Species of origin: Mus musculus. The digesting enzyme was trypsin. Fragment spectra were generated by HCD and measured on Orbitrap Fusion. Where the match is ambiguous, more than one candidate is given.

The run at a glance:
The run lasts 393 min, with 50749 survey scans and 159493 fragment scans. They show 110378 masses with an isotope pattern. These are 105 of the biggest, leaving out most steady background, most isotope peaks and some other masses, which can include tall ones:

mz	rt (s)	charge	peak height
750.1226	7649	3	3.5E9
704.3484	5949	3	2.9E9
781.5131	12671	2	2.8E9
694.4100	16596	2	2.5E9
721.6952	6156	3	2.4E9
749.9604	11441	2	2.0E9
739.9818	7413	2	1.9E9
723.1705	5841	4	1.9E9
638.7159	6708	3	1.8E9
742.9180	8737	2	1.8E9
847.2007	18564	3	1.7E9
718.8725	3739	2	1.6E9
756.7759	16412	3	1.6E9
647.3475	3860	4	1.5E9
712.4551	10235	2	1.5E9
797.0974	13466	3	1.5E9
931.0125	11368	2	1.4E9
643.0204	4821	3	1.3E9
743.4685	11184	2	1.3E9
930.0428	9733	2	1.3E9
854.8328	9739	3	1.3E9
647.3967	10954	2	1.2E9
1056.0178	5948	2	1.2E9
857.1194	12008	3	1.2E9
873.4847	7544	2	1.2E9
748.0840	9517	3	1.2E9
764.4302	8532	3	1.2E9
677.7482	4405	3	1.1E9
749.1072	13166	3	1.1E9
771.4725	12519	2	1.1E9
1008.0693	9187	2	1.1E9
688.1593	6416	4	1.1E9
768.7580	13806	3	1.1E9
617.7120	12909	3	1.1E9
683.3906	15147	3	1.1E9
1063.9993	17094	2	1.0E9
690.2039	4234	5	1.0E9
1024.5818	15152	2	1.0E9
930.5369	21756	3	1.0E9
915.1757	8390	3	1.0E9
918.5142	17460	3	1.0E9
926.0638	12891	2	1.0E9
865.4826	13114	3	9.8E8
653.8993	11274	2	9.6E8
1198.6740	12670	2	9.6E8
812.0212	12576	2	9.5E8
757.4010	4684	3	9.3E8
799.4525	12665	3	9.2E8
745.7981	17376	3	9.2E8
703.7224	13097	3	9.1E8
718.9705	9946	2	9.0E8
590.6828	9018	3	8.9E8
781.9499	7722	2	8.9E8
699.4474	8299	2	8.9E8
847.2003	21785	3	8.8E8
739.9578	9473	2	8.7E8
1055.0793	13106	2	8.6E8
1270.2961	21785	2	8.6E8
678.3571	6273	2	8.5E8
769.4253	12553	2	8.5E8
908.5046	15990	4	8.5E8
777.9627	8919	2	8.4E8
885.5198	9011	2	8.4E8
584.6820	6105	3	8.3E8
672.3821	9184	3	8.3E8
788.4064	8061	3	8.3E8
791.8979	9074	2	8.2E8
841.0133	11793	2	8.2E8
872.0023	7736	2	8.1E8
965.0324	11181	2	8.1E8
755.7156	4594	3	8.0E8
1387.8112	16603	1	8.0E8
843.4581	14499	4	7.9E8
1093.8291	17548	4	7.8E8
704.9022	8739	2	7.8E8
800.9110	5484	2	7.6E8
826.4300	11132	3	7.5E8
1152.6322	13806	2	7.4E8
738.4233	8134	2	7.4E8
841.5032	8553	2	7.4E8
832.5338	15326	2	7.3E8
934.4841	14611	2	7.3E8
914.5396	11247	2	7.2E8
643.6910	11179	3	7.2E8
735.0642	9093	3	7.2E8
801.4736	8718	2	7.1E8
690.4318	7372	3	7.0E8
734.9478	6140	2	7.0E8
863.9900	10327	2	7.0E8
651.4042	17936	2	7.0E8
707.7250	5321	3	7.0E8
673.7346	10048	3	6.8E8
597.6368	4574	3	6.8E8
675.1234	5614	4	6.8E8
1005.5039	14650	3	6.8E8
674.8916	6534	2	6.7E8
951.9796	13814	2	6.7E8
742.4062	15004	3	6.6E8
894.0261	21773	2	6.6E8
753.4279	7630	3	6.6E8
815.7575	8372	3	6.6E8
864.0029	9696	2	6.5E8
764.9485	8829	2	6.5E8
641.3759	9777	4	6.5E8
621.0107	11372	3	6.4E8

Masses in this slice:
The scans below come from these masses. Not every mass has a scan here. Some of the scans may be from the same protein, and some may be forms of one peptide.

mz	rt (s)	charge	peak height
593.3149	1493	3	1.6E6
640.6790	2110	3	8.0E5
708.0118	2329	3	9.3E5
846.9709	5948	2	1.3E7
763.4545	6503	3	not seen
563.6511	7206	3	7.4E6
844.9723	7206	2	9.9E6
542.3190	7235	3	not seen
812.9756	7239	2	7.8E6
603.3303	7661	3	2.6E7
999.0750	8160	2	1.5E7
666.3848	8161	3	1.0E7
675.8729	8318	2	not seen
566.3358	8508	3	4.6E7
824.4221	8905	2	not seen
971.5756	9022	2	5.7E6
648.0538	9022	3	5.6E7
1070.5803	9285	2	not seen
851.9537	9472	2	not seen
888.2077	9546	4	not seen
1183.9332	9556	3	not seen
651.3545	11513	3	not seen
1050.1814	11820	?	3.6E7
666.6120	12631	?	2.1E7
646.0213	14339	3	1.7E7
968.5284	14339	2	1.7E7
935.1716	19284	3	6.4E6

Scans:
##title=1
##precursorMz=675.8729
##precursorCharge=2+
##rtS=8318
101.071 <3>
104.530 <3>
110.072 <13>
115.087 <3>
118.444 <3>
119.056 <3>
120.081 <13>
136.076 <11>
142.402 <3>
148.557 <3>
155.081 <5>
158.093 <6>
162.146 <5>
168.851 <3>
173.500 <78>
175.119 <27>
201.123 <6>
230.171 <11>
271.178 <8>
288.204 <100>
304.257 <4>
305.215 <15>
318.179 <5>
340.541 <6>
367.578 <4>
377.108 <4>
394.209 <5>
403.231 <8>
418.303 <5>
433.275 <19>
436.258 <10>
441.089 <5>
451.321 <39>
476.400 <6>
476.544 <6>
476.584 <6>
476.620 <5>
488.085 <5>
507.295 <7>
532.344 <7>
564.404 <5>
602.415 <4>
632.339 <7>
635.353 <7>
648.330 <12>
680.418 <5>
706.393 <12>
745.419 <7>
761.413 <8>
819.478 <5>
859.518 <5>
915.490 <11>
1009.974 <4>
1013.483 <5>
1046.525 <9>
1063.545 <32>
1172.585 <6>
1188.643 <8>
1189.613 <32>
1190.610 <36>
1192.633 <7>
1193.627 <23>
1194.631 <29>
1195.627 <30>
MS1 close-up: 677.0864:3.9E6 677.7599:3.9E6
First choice: [+304.2071]-MAQALEDLR
Match confidence: 0.99
Annotated peaks: 101.071 [imm Q], 158.093 [y1-NH3+], 175.119 [y1+], 271.178 [y2-NH3+], 288.204 [y2+], 305.215 [tag ion], 403.231 [y3+], 436.258 [b1+], 507.295 [b2+], 635.353 [b3+], 706.393 [b4+], 819.478 [b5+], 915.490 [y8+], 1046.525 [b7-NH3+], 1063.545 [b7+]

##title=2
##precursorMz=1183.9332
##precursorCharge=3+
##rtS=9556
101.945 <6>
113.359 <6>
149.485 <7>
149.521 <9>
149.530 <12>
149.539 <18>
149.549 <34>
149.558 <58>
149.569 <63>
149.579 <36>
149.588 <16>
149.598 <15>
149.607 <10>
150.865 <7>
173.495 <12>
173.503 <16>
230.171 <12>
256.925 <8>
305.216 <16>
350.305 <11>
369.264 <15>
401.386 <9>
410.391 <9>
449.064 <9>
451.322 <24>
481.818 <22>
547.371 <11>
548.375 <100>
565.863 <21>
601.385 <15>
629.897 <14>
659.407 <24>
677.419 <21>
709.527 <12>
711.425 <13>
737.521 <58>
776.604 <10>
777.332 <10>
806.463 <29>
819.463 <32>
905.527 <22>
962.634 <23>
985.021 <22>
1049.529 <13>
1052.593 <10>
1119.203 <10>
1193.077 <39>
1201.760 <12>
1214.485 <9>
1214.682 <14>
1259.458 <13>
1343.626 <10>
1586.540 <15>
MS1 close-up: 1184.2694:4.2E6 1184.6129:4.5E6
First choice: [+304.2071]-K[+304.2071]PQPAAGYTDSEDEGDDLFVEEPK[+304.2071]
Match confidence: 0.90
Annotated peaks: 305.216 [tag ion], 369.264 [b1++], 451.322 [y1+], 481.818 [b3++], 548.375 [y2+], 565.863 [b5++], 601.385 [b6++], 629.897 [b7++], 659.407 [y3-H2O+], 677.419 [y3+], 709.527 [a1+], 711.425 [b8++], 737.521 [b1+], 806.463 [y4+], 819.463 [b10++], 905.527 [y5+], 962.634 [b3+], 985.021 [b13++], 1049.529 [b14++], 1052.593 [y6+], 1193.077 [b17++], 1201.760 [b6+]

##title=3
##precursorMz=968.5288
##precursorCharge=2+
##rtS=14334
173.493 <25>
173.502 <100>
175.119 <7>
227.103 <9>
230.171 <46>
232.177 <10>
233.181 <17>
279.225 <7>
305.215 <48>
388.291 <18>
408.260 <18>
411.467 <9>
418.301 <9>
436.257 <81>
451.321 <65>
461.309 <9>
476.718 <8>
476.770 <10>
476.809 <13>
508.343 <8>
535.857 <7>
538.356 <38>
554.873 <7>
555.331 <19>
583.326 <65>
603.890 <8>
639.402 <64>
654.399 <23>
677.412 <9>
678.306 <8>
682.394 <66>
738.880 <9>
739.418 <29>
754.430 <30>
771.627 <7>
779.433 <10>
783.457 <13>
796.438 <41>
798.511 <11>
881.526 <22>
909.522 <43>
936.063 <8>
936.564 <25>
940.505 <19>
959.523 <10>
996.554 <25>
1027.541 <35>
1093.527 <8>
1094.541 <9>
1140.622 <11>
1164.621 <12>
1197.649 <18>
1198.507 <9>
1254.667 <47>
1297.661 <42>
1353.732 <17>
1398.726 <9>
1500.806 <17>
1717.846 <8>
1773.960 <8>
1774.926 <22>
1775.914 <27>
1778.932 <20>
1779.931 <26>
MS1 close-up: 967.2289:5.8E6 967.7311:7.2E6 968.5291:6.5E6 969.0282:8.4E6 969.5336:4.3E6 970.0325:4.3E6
First choice: [+304.2071]-MFVGGLSWDTSK[+304.2071]
Match confidence: 0.99
Annotated peaks: 305.215 [tag ion], 408.260 [a1+], 436.257 [b1+], 451.321 [y1+], 538.356 [y2+], 555.331 [a2+], 583.326 [b2+], 639.402 [y3+], 654.399 [a3+], 682.394 [b3+], 739.418 [b4+], 754.430 [y4+], 796.438 [b5+], 881.526 [a6+], 909.522 [b6+], 940.505 [y5+], 959.523 [precursor-H2O++], 996.554 [b7+], 1027.541 [y6+], 1140.622 [y7+], 1164.621 [b8-H2O+], 1197.649 [y8+], 1254.667 [y9+], 1297.661 [b9+], 1353.732 [y10+], 1500.806 [y11+]

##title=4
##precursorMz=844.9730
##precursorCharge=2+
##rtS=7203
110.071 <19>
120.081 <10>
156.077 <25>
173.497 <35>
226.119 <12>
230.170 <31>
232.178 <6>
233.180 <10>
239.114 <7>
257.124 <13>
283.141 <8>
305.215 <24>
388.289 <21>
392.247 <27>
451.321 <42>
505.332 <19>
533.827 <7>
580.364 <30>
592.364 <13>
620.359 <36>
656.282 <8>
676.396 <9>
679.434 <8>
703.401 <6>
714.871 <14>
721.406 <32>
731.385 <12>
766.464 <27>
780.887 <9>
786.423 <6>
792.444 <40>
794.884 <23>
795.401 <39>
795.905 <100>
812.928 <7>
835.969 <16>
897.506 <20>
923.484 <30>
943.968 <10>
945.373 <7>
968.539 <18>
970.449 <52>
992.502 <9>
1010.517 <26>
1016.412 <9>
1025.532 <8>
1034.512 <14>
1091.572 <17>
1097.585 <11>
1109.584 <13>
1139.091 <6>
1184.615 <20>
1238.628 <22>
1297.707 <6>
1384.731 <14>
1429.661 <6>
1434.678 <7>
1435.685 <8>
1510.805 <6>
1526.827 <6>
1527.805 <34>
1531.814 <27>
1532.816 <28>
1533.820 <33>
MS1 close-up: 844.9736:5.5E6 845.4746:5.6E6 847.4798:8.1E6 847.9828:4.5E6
First choice: [+304.2071]-SLSEAMSVEK[+304.2071]
Match confidence: 0.99
Annotated peaks: 305.215 [tag ion], 392.247 [b1+], 451.321 [y1+], 505.332 [b2+], 580.364 [y2+], 592.364 [b3+], 679.434 [y3+], 703.401 [b4-H2O+], 721.406 [b4+], 766.464 [y4+], 792.444 [b5+], 835.969 [precursor-H2O++], 897.506 [y5+], 923.484 [b6+], 968.539 [y6+], 992.502 [b7-H2O+], 1010.517 [b7+], 1091.572 [b8-H2O+], 1097.585 [y7+], 1109.584 [b8+], 1184.615 [y8+], 1238.628 [b9+], 1297.707 [y9+]

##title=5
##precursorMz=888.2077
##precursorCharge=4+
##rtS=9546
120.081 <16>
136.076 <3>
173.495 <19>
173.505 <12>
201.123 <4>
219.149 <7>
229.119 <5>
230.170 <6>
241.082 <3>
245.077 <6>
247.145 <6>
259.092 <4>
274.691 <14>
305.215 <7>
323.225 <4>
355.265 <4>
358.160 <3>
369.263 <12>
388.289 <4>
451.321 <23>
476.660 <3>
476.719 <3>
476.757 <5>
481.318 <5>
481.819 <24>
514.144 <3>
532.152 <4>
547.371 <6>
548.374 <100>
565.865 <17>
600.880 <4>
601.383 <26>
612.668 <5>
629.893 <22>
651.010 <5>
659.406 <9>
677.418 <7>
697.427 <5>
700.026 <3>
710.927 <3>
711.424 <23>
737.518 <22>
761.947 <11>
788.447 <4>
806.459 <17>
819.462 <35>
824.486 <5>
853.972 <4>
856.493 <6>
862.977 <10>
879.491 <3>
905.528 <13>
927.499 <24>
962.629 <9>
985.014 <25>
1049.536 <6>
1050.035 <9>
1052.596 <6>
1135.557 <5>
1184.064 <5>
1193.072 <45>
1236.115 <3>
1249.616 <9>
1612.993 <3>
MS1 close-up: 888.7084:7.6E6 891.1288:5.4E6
Same neutral mass as scan 2, at another charge and at about the same time. Recurring here: that scan's b14++, b17++, y1+, y2+, y3+, y4+, y5+ and y6+.
First choice: [+304.2071]-K[+304.2071]PQPAAGYTDSEDEGDDLFVEEPK[+304.2071]
Match confidence: 0.99
Annotated peaks: 120.081 [imm F], 136.076 [imm Y], 201.123 [internal-DL-CO], 219.149 [internal-FV-CO], 229.119 [internal-DL], 241.082 [internal-EE-H2O], 245.077 [internal-ED], 247.145 [internal-FV], 259.092 [internal-EE], 274.691 [y2++], 305.215 [tag ion], 358.160 [internal-VEE], 369.263 [b1++], 451.321 [y1+], 481.819 [b3++], 548.374 [y2+], 565.865 [b5++], 601.383 [b6++], 629.893 [b7++], 659.406 [y3-H2O+], 677.418 [y3+], 711.424 [b8++], 737.518 [b1+], 761.947 [b9++], 788.447 [y4-H2O+], 806.459 [y4+], 819.462 [b10++], 853.972 [b11-H2O++], 862.977 [b11++], 905.528 [y5+], 927.499 [b12++], 962.629 [b3+], 985.014 [b13++], 1049.536 [b14++], 1050.035 [b14++ 13C], 1052.596 [y6+], 1135.557 [b16++], 1184.064 [b17-H2O++], 1193.072 [b17++], 1249.616 [b18++]

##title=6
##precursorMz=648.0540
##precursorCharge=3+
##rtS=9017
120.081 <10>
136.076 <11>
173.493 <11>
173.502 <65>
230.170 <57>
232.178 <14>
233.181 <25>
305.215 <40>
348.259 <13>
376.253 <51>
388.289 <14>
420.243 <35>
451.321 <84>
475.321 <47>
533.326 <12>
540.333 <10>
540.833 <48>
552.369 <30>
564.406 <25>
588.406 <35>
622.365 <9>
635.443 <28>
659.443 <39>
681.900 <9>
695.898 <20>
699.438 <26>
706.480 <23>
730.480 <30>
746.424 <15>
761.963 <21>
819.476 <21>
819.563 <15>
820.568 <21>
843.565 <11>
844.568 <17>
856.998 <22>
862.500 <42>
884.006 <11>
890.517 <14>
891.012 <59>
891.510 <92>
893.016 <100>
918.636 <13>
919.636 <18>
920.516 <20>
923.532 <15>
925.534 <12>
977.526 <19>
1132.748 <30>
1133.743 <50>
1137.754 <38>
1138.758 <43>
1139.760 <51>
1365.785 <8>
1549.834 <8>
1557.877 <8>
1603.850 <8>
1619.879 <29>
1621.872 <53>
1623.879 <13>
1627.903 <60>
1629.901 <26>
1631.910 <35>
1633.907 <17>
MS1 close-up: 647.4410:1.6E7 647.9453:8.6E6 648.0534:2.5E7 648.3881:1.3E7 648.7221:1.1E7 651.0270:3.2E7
First choice: [+304.2071]-DLK[+304.2071]DYFTK[+304.2071]
Match confidence: 0.99
Annotated peaks: 120.081 [imm F], 136.076 [imm Y], 305.215 [tag ion], 420.243 [b1+], 451.321 [y1+], 533.326 [b2+], 540.833 [b4++], 552.369 [y2+], 622.365 [b5++], 695.898 [b6++], 699.438 [y3+], 746.424 [b7++], 761.963 [y7++], 862.500 [y4+], 977.526 [y5+]

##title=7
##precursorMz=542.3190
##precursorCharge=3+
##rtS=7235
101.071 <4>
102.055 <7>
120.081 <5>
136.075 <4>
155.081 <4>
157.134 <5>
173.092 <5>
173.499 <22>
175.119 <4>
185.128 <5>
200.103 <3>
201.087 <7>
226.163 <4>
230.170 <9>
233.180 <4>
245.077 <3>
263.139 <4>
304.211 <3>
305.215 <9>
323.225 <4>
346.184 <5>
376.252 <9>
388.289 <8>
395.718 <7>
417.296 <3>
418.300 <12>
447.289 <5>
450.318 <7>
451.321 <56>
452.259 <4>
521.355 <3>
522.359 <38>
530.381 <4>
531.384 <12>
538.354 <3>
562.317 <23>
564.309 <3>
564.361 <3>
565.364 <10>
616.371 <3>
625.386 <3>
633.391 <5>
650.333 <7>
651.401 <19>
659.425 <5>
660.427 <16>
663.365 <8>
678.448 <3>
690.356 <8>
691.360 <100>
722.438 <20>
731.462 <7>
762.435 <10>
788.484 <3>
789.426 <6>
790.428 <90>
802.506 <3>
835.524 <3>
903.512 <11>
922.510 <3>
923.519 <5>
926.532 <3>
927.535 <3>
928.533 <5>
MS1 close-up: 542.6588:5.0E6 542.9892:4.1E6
First choice: [+304.2071]-AADEVLAEAK[+304.2071]
Match confidence: 0.99
Annotated peaks: 102.055 [imm E], 157.134 [internal-LA-CO], 173.092 [internal-AE-CO], 185.128 [internal-LA], 201.087 [internal-AE], 226.163 [y1++], 245.077 [internal-DE], 305.215 [tag ion], 376.252 [b1+], 447.289 [b2+], 451.321 [y1+], 522.359 [y2+], 562.317 [b3+], 633.391 [y3-H2O+], 651.401 [y3+], 663.365 [a4+], 691.360 [b4+], 722.438 [y4+], 762.435 [a5+], 790.428 [b5+], 835.524 [y5+], 903.512 [b6+]
Apparently also in the isolation window: [+304.2071]-LLEAAAQSSK[+304.2071] (3+, m/z 542.66): 531.384 [b2+], 538.354 [y2+], 625.386 [y3+], 660.427 [b3+], 731.462 [b4+], 802.506 [b5+]

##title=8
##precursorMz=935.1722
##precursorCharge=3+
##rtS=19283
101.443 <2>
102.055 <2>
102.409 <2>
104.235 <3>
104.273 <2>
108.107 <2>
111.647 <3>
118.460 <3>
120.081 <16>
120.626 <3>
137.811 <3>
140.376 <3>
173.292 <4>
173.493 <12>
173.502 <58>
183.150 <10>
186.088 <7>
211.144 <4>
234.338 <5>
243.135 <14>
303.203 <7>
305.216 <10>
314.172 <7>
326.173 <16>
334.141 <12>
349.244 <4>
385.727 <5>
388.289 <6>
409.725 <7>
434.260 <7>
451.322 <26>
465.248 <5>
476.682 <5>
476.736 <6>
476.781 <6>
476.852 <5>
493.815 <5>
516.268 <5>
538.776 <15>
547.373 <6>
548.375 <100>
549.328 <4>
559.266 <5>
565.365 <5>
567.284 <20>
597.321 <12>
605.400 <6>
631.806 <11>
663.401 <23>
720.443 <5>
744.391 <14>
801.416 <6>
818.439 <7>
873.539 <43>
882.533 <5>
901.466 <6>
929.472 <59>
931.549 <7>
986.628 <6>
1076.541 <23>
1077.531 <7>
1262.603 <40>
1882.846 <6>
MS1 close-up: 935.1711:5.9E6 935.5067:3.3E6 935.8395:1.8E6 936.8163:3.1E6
First choice: [+304.2071]-EYFGQFGEIEAIELPIDPK[+304.2071]
Match confidence: 0.99
Annotated peaks: 102.055 [imm E], 120.081 [imm F], 183.150 [internal-LP-CO], 186.088 [internal-GQ], 211.144 [internal-LP], 243.135 [internal-EI], 305.216 [tag ion], 314.172 [internal-IEA], 326.173 [internal-PID], 334.141 [internal-FGE], 434.260 [b1+], 451.322 [y1+], 493.815 [y6++], 548.375 [y2+], 549.328 [y7-H2O++], 597.321 [b2+], 663.401 [y3+], 744.391 [b3+], 801.416 [b4+], 873.539 [y5+], 929.472 [b5+], 986.628 [y6+], 1076.541 [b6+], 1262.603 [b8+]

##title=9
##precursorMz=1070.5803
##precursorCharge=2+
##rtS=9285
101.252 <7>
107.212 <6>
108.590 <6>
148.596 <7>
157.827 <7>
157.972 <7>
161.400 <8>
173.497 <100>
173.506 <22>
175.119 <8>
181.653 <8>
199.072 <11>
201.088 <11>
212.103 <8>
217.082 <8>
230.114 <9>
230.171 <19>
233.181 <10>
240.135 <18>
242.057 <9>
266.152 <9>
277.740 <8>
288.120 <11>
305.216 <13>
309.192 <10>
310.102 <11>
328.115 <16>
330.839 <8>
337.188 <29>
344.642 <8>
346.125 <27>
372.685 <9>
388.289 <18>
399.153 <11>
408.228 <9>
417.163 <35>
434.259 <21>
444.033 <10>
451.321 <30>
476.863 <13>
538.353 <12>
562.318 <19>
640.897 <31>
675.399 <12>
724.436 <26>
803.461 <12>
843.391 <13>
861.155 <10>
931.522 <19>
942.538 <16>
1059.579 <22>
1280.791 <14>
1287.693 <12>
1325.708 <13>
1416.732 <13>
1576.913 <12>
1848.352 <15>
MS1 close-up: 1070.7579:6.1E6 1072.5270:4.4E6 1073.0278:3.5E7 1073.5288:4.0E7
First choice: [+304.2071]-EQLQQQVEEWSK[+304.2071]
Match confidence: 0.99
Annotated peaks: 305.216 [tag ion], 434.259 [b1+], 451.321 [y1+], 538.353 [y2+], 562.318 [b2+], 675.399 [b3+], 724.436 [y3+], 803.461 [b4+], 931.522 [b5+], 1059.579 [b6+], 1287.693 [b8+], 1416.732 [b9+]

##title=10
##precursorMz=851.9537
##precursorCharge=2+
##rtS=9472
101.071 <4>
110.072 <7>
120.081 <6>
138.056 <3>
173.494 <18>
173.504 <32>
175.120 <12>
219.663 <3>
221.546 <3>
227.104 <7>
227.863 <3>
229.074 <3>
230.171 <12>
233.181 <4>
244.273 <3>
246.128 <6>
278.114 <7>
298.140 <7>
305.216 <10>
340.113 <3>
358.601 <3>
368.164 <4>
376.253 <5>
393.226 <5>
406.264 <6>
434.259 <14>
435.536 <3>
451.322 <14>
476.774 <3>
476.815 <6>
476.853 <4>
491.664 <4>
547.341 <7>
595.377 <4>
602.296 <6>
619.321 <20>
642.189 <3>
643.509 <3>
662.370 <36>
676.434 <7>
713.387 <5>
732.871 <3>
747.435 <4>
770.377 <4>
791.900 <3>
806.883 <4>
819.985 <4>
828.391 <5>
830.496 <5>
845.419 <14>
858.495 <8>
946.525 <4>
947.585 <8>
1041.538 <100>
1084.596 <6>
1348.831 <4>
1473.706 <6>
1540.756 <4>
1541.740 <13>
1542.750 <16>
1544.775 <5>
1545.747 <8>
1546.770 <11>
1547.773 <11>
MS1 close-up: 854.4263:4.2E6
First choice: [+304.2071]-ELDPVPEPEAFR
Match confidence: 0.99
Annotated peaks: 120.081 [imm F], 175.120 [y1+], 227.104 [internal-PE], 298.140 [internal-PEA], 305.216 [tag ion], 393.226 [y3+], 406.264 [a1+], 434.259 [b1+], 547.341 [b2+], 602.296 [y5-NH3+], 619.321 [y5+], 662.370 [b3+], 828.391 [y7-NH3+], 830.496 [a5+], 845.419 [y7+], 858.495 [b5+], 1041.538 [y9+], 1084.596 [b7+]

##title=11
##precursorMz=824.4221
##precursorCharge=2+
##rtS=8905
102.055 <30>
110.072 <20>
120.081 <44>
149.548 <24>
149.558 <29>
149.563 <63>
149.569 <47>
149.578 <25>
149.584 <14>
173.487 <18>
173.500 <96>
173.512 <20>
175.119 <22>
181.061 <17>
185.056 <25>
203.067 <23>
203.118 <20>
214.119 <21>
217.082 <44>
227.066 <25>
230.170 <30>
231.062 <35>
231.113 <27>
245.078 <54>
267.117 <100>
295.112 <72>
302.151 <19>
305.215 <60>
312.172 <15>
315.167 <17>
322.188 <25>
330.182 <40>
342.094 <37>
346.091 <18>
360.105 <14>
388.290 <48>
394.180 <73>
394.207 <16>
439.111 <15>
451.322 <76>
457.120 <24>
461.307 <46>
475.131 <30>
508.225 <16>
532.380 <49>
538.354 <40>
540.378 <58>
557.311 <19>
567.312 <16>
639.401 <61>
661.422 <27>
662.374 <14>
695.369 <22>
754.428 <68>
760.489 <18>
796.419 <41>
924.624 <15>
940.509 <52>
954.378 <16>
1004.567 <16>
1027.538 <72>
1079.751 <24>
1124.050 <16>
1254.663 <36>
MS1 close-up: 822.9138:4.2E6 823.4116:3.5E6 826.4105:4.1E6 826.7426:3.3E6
Against scan 3, the neutral mass is about 288.21 Da lighter. Recurring here: that scan's y1+, y2+, y3+, y4+, y5+, y6+ and y9+. Shifted by that mass: scan 3's b2+ to 295.112, b3+ to 394.180, b5+ to 508.225.
First choice: M[+15.9949]FVGGLSWDTSK[+304.2071]
Match confidence: 0.99
Annotated peaks: 120.081 [imm F], 214.119 [internal-VGG], 231.113 [b2-CH4SO+], 267.117 [a2+], 295.112 [b2+], 305.215 [tag ion], 315.167 [internal-GGLS], 330.182 [b3-CH4SO+], 394.180 [b3+], 451.322 [y1+], 508.225 [b5+], 538.354 [y2+], 557.311 [b6-CH4SO+], 639.401 [y3+], 754.428 [y4+], 940.509 [y5+], 1027.538 [y6+], 1254.663 [y9+]

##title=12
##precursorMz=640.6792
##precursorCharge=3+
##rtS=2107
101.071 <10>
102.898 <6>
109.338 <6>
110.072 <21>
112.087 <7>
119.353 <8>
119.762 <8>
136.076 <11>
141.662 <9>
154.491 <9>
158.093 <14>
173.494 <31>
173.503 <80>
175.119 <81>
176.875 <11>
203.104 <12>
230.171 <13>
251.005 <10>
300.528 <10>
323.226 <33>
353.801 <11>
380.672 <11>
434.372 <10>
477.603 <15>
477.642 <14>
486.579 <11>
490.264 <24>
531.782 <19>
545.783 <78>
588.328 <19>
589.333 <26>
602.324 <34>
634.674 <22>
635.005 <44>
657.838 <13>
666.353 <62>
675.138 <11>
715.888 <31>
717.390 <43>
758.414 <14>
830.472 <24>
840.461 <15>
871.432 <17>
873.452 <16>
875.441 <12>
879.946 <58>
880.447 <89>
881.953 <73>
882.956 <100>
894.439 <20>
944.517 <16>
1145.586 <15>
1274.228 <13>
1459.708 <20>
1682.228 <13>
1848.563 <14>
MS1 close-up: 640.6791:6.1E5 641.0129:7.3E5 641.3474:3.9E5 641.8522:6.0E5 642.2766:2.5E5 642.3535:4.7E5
First choice: [+304.2071]-RANENSNIQVLSDR
Match confidence: 0.99
Annotated peaks: 101.071 [imm Q], 112.087 [imm R-NH3], 158.093 [y1-NH3+], 175.119 [y1+], 490.264 [y4+], 545.783 [b7++], 589.333 [y5+], 602.324 [b8++], 634.674 [precursor-H2O+++], 635.005 [precursor-NH3+++], 657.838 [b9-NH3++], 666.353 [b9++], 715.888 [b10++], 717.390 [y6+], 758.414 [b4-NH3+], 830.472 [y7+], 873.452 [b13++], 944.517 [y8+], 1145.586 [y10+], 1459.708 [y13+]

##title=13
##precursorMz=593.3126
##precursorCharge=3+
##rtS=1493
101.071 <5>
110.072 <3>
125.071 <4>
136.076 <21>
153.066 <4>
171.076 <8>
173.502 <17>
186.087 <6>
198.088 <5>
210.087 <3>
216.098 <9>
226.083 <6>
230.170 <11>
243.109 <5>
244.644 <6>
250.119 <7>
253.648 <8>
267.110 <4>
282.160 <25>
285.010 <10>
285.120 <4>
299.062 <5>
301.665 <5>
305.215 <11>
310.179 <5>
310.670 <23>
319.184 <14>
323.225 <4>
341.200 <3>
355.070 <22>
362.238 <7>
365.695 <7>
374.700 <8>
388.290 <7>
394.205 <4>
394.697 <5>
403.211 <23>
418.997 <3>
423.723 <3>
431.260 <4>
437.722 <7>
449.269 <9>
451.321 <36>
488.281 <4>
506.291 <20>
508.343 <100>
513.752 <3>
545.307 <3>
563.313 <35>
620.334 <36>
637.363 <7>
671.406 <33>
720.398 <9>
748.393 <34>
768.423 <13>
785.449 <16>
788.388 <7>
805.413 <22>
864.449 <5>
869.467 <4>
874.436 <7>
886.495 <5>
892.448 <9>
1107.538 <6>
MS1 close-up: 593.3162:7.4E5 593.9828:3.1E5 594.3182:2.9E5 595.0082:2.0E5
First choice: [+304.2071]-GSGGGQGSTNYGK[+304.2071]
Match confidence: 0.90
Annotated peaks: 101.071 [imm Q], 136.076 [imm Y], 186.087 [internal-GQ], 198.088 [internal-TN-H2O], 216.098 [internal-TN], 243.109 [internal-GGQ], 305.215 [tag ion], 362.238 [b1+], 431.260 [b2-H2O+], 449.269 [b2+], 451.321 [y1+], 488.281 [b3-H2O+], 506.291 [b3+], 508.343 [y2+], 545.307 [b4-H2O+], 563.313 [b4+], 620.334 [b5+], 671.406 [y3+], 720.398 [a6+], 748.393 [b6+], 768.423 [y4-NH3+], 785.449 [y4+], 788.388 [b7-NH3+], 805.413 [b7+], 864.449 [a8+], 869.467 [y5-NH3+], 874.436 [b8-H2O+], 886.495 [y5+], 892.448 [b8+], 1107.538 [b10+]

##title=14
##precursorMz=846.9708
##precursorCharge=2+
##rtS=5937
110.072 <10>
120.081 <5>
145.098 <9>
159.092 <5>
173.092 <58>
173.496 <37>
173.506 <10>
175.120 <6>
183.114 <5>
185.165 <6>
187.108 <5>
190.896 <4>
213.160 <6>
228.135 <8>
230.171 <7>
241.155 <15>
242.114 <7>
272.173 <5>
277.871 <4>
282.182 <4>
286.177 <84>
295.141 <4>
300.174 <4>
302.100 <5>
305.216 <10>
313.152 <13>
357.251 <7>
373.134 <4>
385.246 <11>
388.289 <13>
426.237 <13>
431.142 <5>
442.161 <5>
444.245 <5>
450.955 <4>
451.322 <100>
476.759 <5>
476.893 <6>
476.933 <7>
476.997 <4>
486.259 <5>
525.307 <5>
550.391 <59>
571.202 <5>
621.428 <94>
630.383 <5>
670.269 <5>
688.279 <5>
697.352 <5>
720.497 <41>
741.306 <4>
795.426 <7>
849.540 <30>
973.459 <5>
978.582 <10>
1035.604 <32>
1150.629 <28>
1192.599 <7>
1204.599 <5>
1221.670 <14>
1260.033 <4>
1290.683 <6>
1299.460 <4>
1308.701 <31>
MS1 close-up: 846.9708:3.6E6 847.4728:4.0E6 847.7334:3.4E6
First choice: TALVSADGEEVAVK[+304.2071]
Match confidence: 0.99
Annotated peaks: 145.098 [a2+], 173.092 [b2+], 185.165 [internal-LV-CO], 187.108 [internal-VS], 213.160 [internal-LV], 286.177 [b3+], 302.100 [internal-DGE], 305.216 [tag ion], 357.251 [a4+], 373.134 [internal-ADGE], 385.246 [b4+], 431.142 [internal-DGEE], 451.322 [y1+], 525.307 [b6-H2O+], 550.391 [y2+], 621.428 [y3+], 697.352 [b8-H2O+], 720.497 [y4+], 849.540 [y5+], 973.459 [b10+], 978.582 [y6+], 1035.604 [y7+], 1150.629 [y8+], 1221.670 [y9+], 1290.683 [y10-H2O+], 1308.701 [y10+]

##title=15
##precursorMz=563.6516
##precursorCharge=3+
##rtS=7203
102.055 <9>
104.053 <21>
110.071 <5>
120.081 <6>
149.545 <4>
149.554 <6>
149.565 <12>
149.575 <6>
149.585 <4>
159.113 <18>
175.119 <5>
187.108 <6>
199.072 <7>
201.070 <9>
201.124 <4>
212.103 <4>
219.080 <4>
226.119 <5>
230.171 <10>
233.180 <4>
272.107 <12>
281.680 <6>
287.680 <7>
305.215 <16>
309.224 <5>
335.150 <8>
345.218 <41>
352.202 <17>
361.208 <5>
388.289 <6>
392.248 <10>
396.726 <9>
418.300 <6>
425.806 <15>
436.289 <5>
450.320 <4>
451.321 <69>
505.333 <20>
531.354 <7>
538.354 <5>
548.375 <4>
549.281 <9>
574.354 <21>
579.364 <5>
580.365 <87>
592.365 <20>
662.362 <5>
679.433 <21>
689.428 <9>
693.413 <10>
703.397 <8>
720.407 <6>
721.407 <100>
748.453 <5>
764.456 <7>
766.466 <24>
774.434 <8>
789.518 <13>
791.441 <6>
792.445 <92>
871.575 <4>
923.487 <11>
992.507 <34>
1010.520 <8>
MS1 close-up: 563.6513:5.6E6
Same neutral mass as scan 4, in a different charge state and at about the same time. The peaks in common include that scan's b4+, b5+, b6+, b7+, y1+, y2+, y3+ and y4+.
First choice: [+304.2071]-SLSEAMSVEK[+304.2071]
Match confidence: 0.99
Annotated peaks: 102.055 [imm E], 104.053 [imm M], 159.113 [internal-SV-CO], 187.108 [internal-SV], 201.070 [internal-MS-H2O], 201.124 [internal-LS], 219.080 [internal-MS], 281.680 [y2-H2O++], 305.215 [tag ion], 392.248 [b1+], 451.321 [y1+], 505.333 [b2+], 574.354 [b3-H2O+], 580.365 [y2+], 592.365 [b3+], 679.433 [y3+], 693.413 [a4+], 703.397 [b4-H2O+], 721.407 [b4+], 748.453 [y4-H2O+], 766.466 [y4+], 774.434 [b5-H2O+], 792.445 [b5+], 923.487 [b6+], 992.507 [b7-H2O+], 1010.520 [b7+]

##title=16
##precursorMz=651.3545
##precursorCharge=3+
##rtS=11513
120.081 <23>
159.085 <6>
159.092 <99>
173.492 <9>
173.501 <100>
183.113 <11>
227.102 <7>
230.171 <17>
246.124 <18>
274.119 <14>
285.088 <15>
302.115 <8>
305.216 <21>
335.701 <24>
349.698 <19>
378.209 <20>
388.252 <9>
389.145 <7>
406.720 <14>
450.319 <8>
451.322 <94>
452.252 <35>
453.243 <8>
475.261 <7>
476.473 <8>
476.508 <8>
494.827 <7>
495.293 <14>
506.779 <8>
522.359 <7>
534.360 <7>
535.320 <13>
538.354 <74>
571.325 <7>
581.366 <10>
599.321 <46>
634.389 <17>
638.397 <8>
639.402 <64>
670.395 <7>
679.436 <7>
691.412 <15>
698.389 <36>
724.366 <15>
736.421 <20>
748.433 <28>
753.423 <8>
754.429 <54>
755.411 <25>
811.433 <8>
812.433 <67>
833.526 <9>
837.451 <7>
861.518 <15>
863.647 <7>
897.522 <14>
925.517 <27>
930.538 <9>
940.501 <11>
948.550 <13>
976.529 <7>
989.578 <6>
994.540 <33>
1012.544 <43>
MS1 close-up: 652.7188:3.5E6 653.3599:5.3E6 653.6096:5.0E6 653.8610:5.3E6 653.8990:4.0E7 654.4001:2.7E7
Relative to scan 11, this peptide measures about 304.21 Da heavier. Shared peaks include that scan's y1+, y2+, y3+, y4+ and y5+. Shifted by that mass: that scan's b2+ to 599.321, b3+ to 698.389, b5+ to 812.433.
First choice: [+304.2071]-M[+15.9949]FVGGLSWDTSK[+304.2071]
Match confidence: 0.99
Annotated peaks: 120.081 [imm F], 159.092 [imm W], 246.124 [internal-SW-CO], 274.119 [internal-SW], 302.115 [internal-WD], 305.216 [tag ion], 389.145 [internal-SWD], 451.322 [y1+], 452.252 [b1+], 535.320 [b2-CH4SO+], 538.354 [y2+], 571.325 [a2+], 599.321 [b2+], 634.389 [b3-CH4SO+], 639.402 [y3+], 670.395 [a3+], 691.412 [b4-CH4SO+], 698.389 [b3+], 736.421 [y4-H2O+], 748.433 [b5-CH4SO+], 754.429 [y4+], 755.411 [b4+], 812.433 [b5+], 861.518 [b6-CH4SO+], 897.522 [a6+], 925.517 [b6+], 940.501 [y5+], 948.550 [b7-CH4SO+], 976.529 [precursor++], 994.540 [b7-H2O+], 1012.544 [b7+]

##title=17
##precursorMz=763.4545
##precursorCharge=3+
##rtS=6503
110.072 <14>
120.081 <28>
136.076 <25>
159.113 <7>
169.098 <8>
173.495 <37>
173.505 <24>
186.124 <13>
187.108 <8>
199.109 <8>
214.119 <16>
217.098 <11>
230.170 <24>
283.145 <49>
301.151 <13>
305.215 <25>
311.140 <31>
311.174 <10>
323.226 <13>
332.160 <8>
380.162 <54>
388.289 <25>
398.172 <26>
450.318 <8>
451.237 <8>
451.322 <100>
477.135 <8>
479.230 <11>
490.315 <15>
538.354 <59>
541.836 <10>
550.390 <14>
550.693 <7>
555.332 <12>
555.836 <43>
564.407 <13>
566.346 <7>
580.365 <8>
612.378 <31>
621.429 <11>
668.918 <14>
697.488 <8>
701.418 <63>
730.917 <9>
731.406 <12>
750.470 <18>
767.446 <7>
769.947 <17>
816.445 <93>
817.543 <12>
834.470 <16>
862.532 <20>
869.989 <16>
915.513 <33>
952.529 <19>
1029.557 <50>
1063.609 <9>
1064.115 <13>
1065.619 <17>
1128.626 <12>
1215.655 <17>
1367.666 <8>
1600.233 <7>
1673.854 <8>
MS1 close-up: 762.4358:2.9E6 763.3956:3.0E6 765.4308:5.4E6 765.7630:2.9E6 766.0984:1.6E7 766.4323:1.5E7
First choice: [+304.2071]-K[+304.2071]QNMILSDEAVK[+304.2071]
Match confidence: 0.99
Annotated peaks: 305.215 [tag ion], 451.322 [y1+], 490.315 [b3++], 550.390 [y2+], 555.836 [b4++], 612.378 [b5++], 621.429 [y3+], 668.918 [b6++], 750.470 [y4+], 769.947 [b8++], 834.470 [b9++], 869.989 [b10++], 952.529 [y6+], 1065.619 [y7+]

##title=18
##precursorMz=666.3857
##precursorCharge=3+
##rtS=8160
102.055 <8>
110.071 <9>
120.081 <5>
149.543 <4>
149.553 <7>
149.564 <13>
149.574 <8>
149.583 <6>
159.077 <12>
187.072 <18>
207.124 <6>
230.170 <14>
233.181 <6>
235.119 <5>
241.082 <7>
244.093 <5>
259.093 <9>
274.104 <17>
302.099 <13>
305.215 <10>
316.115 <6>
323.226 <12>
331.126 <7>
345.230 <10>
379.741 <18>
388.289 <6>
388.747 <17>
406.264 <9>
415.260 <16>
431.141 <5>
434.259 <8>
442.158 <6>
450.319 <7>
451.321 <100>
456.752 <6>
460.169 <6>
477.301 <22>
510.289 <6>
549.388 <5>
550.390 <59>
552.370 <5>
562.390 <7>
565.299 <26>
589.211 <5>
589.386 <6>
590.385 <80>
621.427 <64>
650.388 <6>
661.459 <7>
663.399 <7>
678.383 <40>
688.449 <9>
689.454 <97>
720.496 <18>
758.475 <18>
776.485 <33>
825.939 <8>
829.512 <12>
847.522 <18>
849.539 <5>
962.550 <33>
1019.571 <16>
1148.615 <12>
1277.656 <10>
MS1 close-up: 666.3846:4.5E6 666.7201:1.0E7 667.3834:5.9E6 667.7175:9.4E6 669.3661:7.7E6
Compared with scan 14, the neutral mass is about 304.21 Da heavier. The peaks in common include scan 14's y1+, y2+, y3+, y4+ and y5+. Moved by the same mass: that scan's b2+ to 477.301, b3+ to 590.385, b4+ to 689.454, b10+ to 1277.656.
First choice: [+304.2071]-TALVSADGEEVAVK[+304.2071]
Match confidence: 0.99
Annotated peaks: 102.055 [imm E], 159.077 [internal-SA], 187.072 [internal-AD], 241.082 [internal-EE-H2O], 244.093 [internal-ADG], 259.093 [internal-EE], 274.104 [internal-SAD], 302.099 [internal-DGE], 305.215 [tag ion], 316.115 [internal-GEE], 331.126 [internal-SADG], 406.264 [b1+], 431.141 [internal-DGEE], 451.321 [y1+], 477.301 [b2+], 550.390 [y2+], 562.390 [a3+], 590.385 [b3+], 621.427 [y3+], 661.459 [a4+], 689.454 [b4+], 720.496 [y4+], 758.475 [b5-H2O+], 776.485 [b5+], 829.512 [b6-H2O+], 847.522 [b6+], 849.539 [y5+], 962.550 [b7+], 1019.571 [b8+], 1148.615 [b9+], 1277.656 [b10+]

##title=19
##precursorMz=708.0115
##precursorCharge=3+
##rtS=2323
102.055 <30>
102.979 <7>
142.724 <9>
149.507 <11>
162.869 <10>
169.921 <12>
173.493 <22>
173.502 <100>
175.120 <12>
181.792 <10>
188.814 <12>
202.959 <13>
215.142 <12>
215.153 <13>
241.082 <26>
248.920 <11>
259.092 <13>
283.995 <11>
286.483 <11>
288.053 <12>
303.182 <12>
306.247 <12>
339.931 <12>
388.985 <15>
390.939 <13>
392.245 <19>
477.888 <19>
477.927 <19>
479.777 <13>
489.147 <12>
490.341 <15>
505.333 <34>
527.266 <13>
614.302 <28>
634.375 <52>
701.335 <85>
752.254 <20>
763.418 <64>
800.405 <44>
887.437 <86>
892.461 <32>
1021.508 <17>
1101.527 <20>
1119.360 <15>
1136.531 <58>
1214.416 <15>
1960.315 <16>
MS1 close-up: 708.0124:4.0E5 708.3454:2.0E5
First choice: [+304.2071]-SIEEEEDVSVSSSHQR
Match confidence: 0.99
Annotated peaks: 102.055 [imm E], 175.120 [y1+], 241.082 [internal-EE-H2O], 259.092 [internal-EE], 303.182 [y2+], 392.245 [b1+], 505.333 [b2+], 527.266 [y4+], 614.302 [y5+], 634.375 [b3+], 701.335 [y6+], 763.418 [b4+], 800.405 [y7+], 887.437 [y8+], 892.461 [b5+], 1021.508 [b6+], 1101.527 [y10+], 1136.531 [b7+]

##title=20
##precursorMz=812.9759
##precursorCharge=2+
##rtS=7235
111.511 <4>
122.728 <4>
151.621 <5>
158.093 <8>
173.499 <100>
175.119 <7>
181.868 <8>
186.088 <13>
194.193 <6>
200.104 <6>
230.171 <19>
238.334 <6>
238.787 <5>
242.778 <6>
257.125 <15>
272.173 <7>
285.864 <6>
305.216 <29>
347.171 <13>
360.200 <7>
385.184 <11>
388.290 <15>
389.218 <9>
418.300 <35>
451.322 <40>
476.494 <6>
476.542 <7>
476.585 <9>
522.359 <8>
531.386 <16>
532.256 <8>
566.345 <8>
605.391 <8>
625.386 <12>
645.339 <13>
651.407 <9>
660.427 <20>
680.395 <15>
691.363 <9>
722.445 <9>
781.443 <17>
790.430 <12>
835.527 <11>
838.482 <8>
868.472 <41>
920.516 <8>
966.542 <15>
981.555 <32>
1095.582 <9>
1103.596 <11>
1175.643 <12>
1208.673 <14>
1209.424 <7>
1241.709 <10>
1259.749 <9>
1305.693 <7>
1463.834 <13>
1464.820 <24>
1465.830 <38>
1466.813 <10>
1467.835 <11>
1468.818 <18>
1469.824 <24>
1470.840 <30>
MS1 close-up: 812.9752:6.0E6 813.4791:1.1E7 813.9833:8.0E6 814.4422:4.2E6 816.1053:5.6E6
Same neutral mass as scan 7, at another charge and at about the same time. The peaks in common include scan 7's b4+, b5+, y1+, y2+, y3+, y4+ and y5+.
First choice: [+304.2071]-AADEVLAEAK[+304.2071]
Match confidence: 0.90
Annotated peaks: 305.216 [tag ion], 451.322 [y1+], 522.359 [y2+], 651.407 [y3+], 691.363 [b4+], 722.445 [y4+], 790.430 [b5+], 835.527 [y5+], 1103.596 [b8+]

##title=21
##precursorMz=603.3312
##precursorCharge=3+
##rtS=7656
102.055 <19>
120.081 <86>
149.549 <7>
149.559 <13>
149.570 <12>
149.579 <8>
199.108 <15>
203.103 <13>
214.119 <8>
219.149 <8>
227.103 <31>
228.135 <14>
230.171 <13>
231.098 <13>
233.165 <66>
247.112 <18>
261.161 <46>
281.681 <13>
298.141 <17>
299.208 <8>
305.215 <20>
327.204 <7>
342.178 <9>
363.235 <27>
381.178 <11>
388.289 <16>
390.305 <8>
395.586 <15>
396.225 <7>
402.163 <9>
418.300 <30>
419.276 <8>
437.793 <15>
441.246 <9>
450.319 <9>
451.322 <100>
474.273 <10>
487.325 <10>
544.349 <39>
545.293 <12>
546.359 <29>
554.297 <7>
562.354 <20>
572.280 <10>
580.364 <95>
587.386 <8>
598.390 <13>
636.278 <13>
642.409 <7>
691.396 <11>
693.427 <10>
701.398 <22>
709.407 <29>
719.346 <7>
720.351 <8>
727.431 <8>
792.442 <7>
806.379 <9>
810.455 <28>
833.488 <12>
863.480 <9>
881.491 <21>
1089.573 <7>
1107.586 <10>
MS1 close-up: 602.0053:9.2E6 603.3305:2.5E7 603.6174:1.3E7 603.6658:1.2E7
First choice: IFVGGLNPEATEEK[+304.2071]
Match confidence: 0.99
Annotated peaks: 102.055 [imm E], 120.081 [imm F], 199.108 [internal-PE-CO], 203.103 [internal-TE-CO], 214.119 [internal-VGG], 227.103 [internal-PE], 228.135 [internal-LN], 231.098 [internal-TE], 233.165 [a2+], 261.161 [b2+], 281.681 [y2-H2O++], 298.141 [internal-PEA], 305.215 [tag ion], 327.204 [internal-VGGL], 342.178 [internal-GGLN], 441.246 [y5++], 451.322 [y1+], 474.273 [b5+], 545.293 [y7-H2O++], 554.297 [y7++], 562.354 [y2-H2O+], 580.364 [y2+], 691.396 [y3-H2O+], 701.398 [b7+], 709.407 [y3+], 792.442 [y4-H2O+], 810.455 [y4+], 863.480 [y5-H2O+], 881.491 [y5+], 1089.573 [y7-H2O+], 1107.586 [y7+]

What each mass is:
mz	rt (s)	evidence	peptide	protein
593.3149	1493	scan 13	[+304.2071]-GSGGGQGSTNYGK[+304.2071]	Hnrnpab
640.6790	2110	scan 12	[+304.2071]-RANENSNIQVLSDR	Fip1l1
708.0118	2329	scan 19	[+304.2071]-SIEEEEDVSVSSSHQR	Mia3
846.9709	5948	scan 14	TALVSADGEEVAVK[+304.2071]	Lmnb2
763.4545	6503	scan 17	[+304.2071]-K[+304.2071]QNMILSDEAVK[+304.2071]	Mia3
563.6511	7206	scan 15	[+304.2071]-SLSEAMSVEK[+304.2071]	Cdc73
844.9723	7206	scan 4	[+304.2071]-SLSEAMSVEK[+304.2071]	Cdc73
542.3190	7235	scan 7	[+304.2071]-AADEVLAEAK[+304.2071]	Cdc73
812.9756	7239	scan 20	[+304.2071]-AADEVLAEAK[+304.2071]	Cdc73
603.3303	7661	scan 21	IFVGGLNPEATEEK[+304.2071]	Hnrnpab
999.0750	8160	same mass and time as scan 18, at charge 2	[+304.2071]-TALVSADGEEVAVK[+304.2071]	Lmnb2
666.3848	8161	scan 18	[+304.2071]-TALVSADGEEVAVK[+304.2071]	Lmnb2
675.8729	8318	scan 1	[+304.2071]-MAQALEDLR	Lmnb2
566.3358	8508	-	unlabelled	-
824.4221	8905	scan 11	M[+15.9949]FVGGLSWDTSK[+304.2071]	Hnrnpab
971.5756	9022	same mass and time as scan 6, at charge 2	[+304.2071]-DLK[+304.2071]DYFTK[+304.2071]	Hnrnpab
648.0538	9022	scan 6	[+304.2071]-DLK[+304.2071]DYFTK[+304.2071]	Hnrnpab
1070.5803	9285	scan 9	[+304.2071]-EQLQQQVEEWSK[+304.2071]	Mia3
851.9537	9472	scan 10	[+304.2071]-ELDPVPEPEAFR	Mia3
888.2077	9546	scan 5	[+304.2071]-K[+304.2071]PQPAAGYTDSEDEGDDLFVEEPK[+304.2071]	Mia3
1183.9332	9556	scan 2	[+304.2071]-K[+304.2071]PQPAAGYTDSEDEGDDLFVEEPK[+304.2071]	Mia3
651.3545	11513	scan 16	[+304.2071]-M[+15.9949]FVGGLSWDTSK[+304.2071]	Hnrnpab
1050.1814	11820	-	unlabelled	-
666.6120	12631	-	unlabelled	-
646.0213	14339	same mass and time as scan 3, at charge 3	[+304.2071]-MFVGGLSWDTSK[+304.2071]	Hnrnpab
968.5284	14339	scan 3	[+304.2071]-MFVGGLSWDTSK[+304.2071]	Hnrnpab
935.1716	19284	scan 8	[+304.2071]-EYFGQFGEIEAIELPIDPK[+304.2071]	Hnrnpab

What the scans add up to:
- Scans 1, 14 and 18: 2 peptides of Lamin-B2 (Lmnb2, P21619). These scans cover residues 234-242 and 538-551 of its 596 residues.
- Scans 2, 5, 9, 10, 17 and 19: 5 peptides of Transport and Golgi organization protein 1 homolog (Mia3, Q8BI84). These scans cover residues 175-186, 395-434, 1280-1291 and 1388-1399 of its 1930 residues.
- Scans 3, 6, 8, 11, 13, 16 and 21: 5 peptides of Heterogeneous nuclear ribonucleoprotein A/B (Hnrnpab, Q99020). These scans cover residues 77-88, 90-97, 161-174, 177-195 and 259-271 of its 285 residues.
- Scans 4, 7, 15 and 20: 2 peptides of Parafibromin (Cdc73, Q8JZM7). These scans cover residues 127-136 and 172-181 of its 531 residues.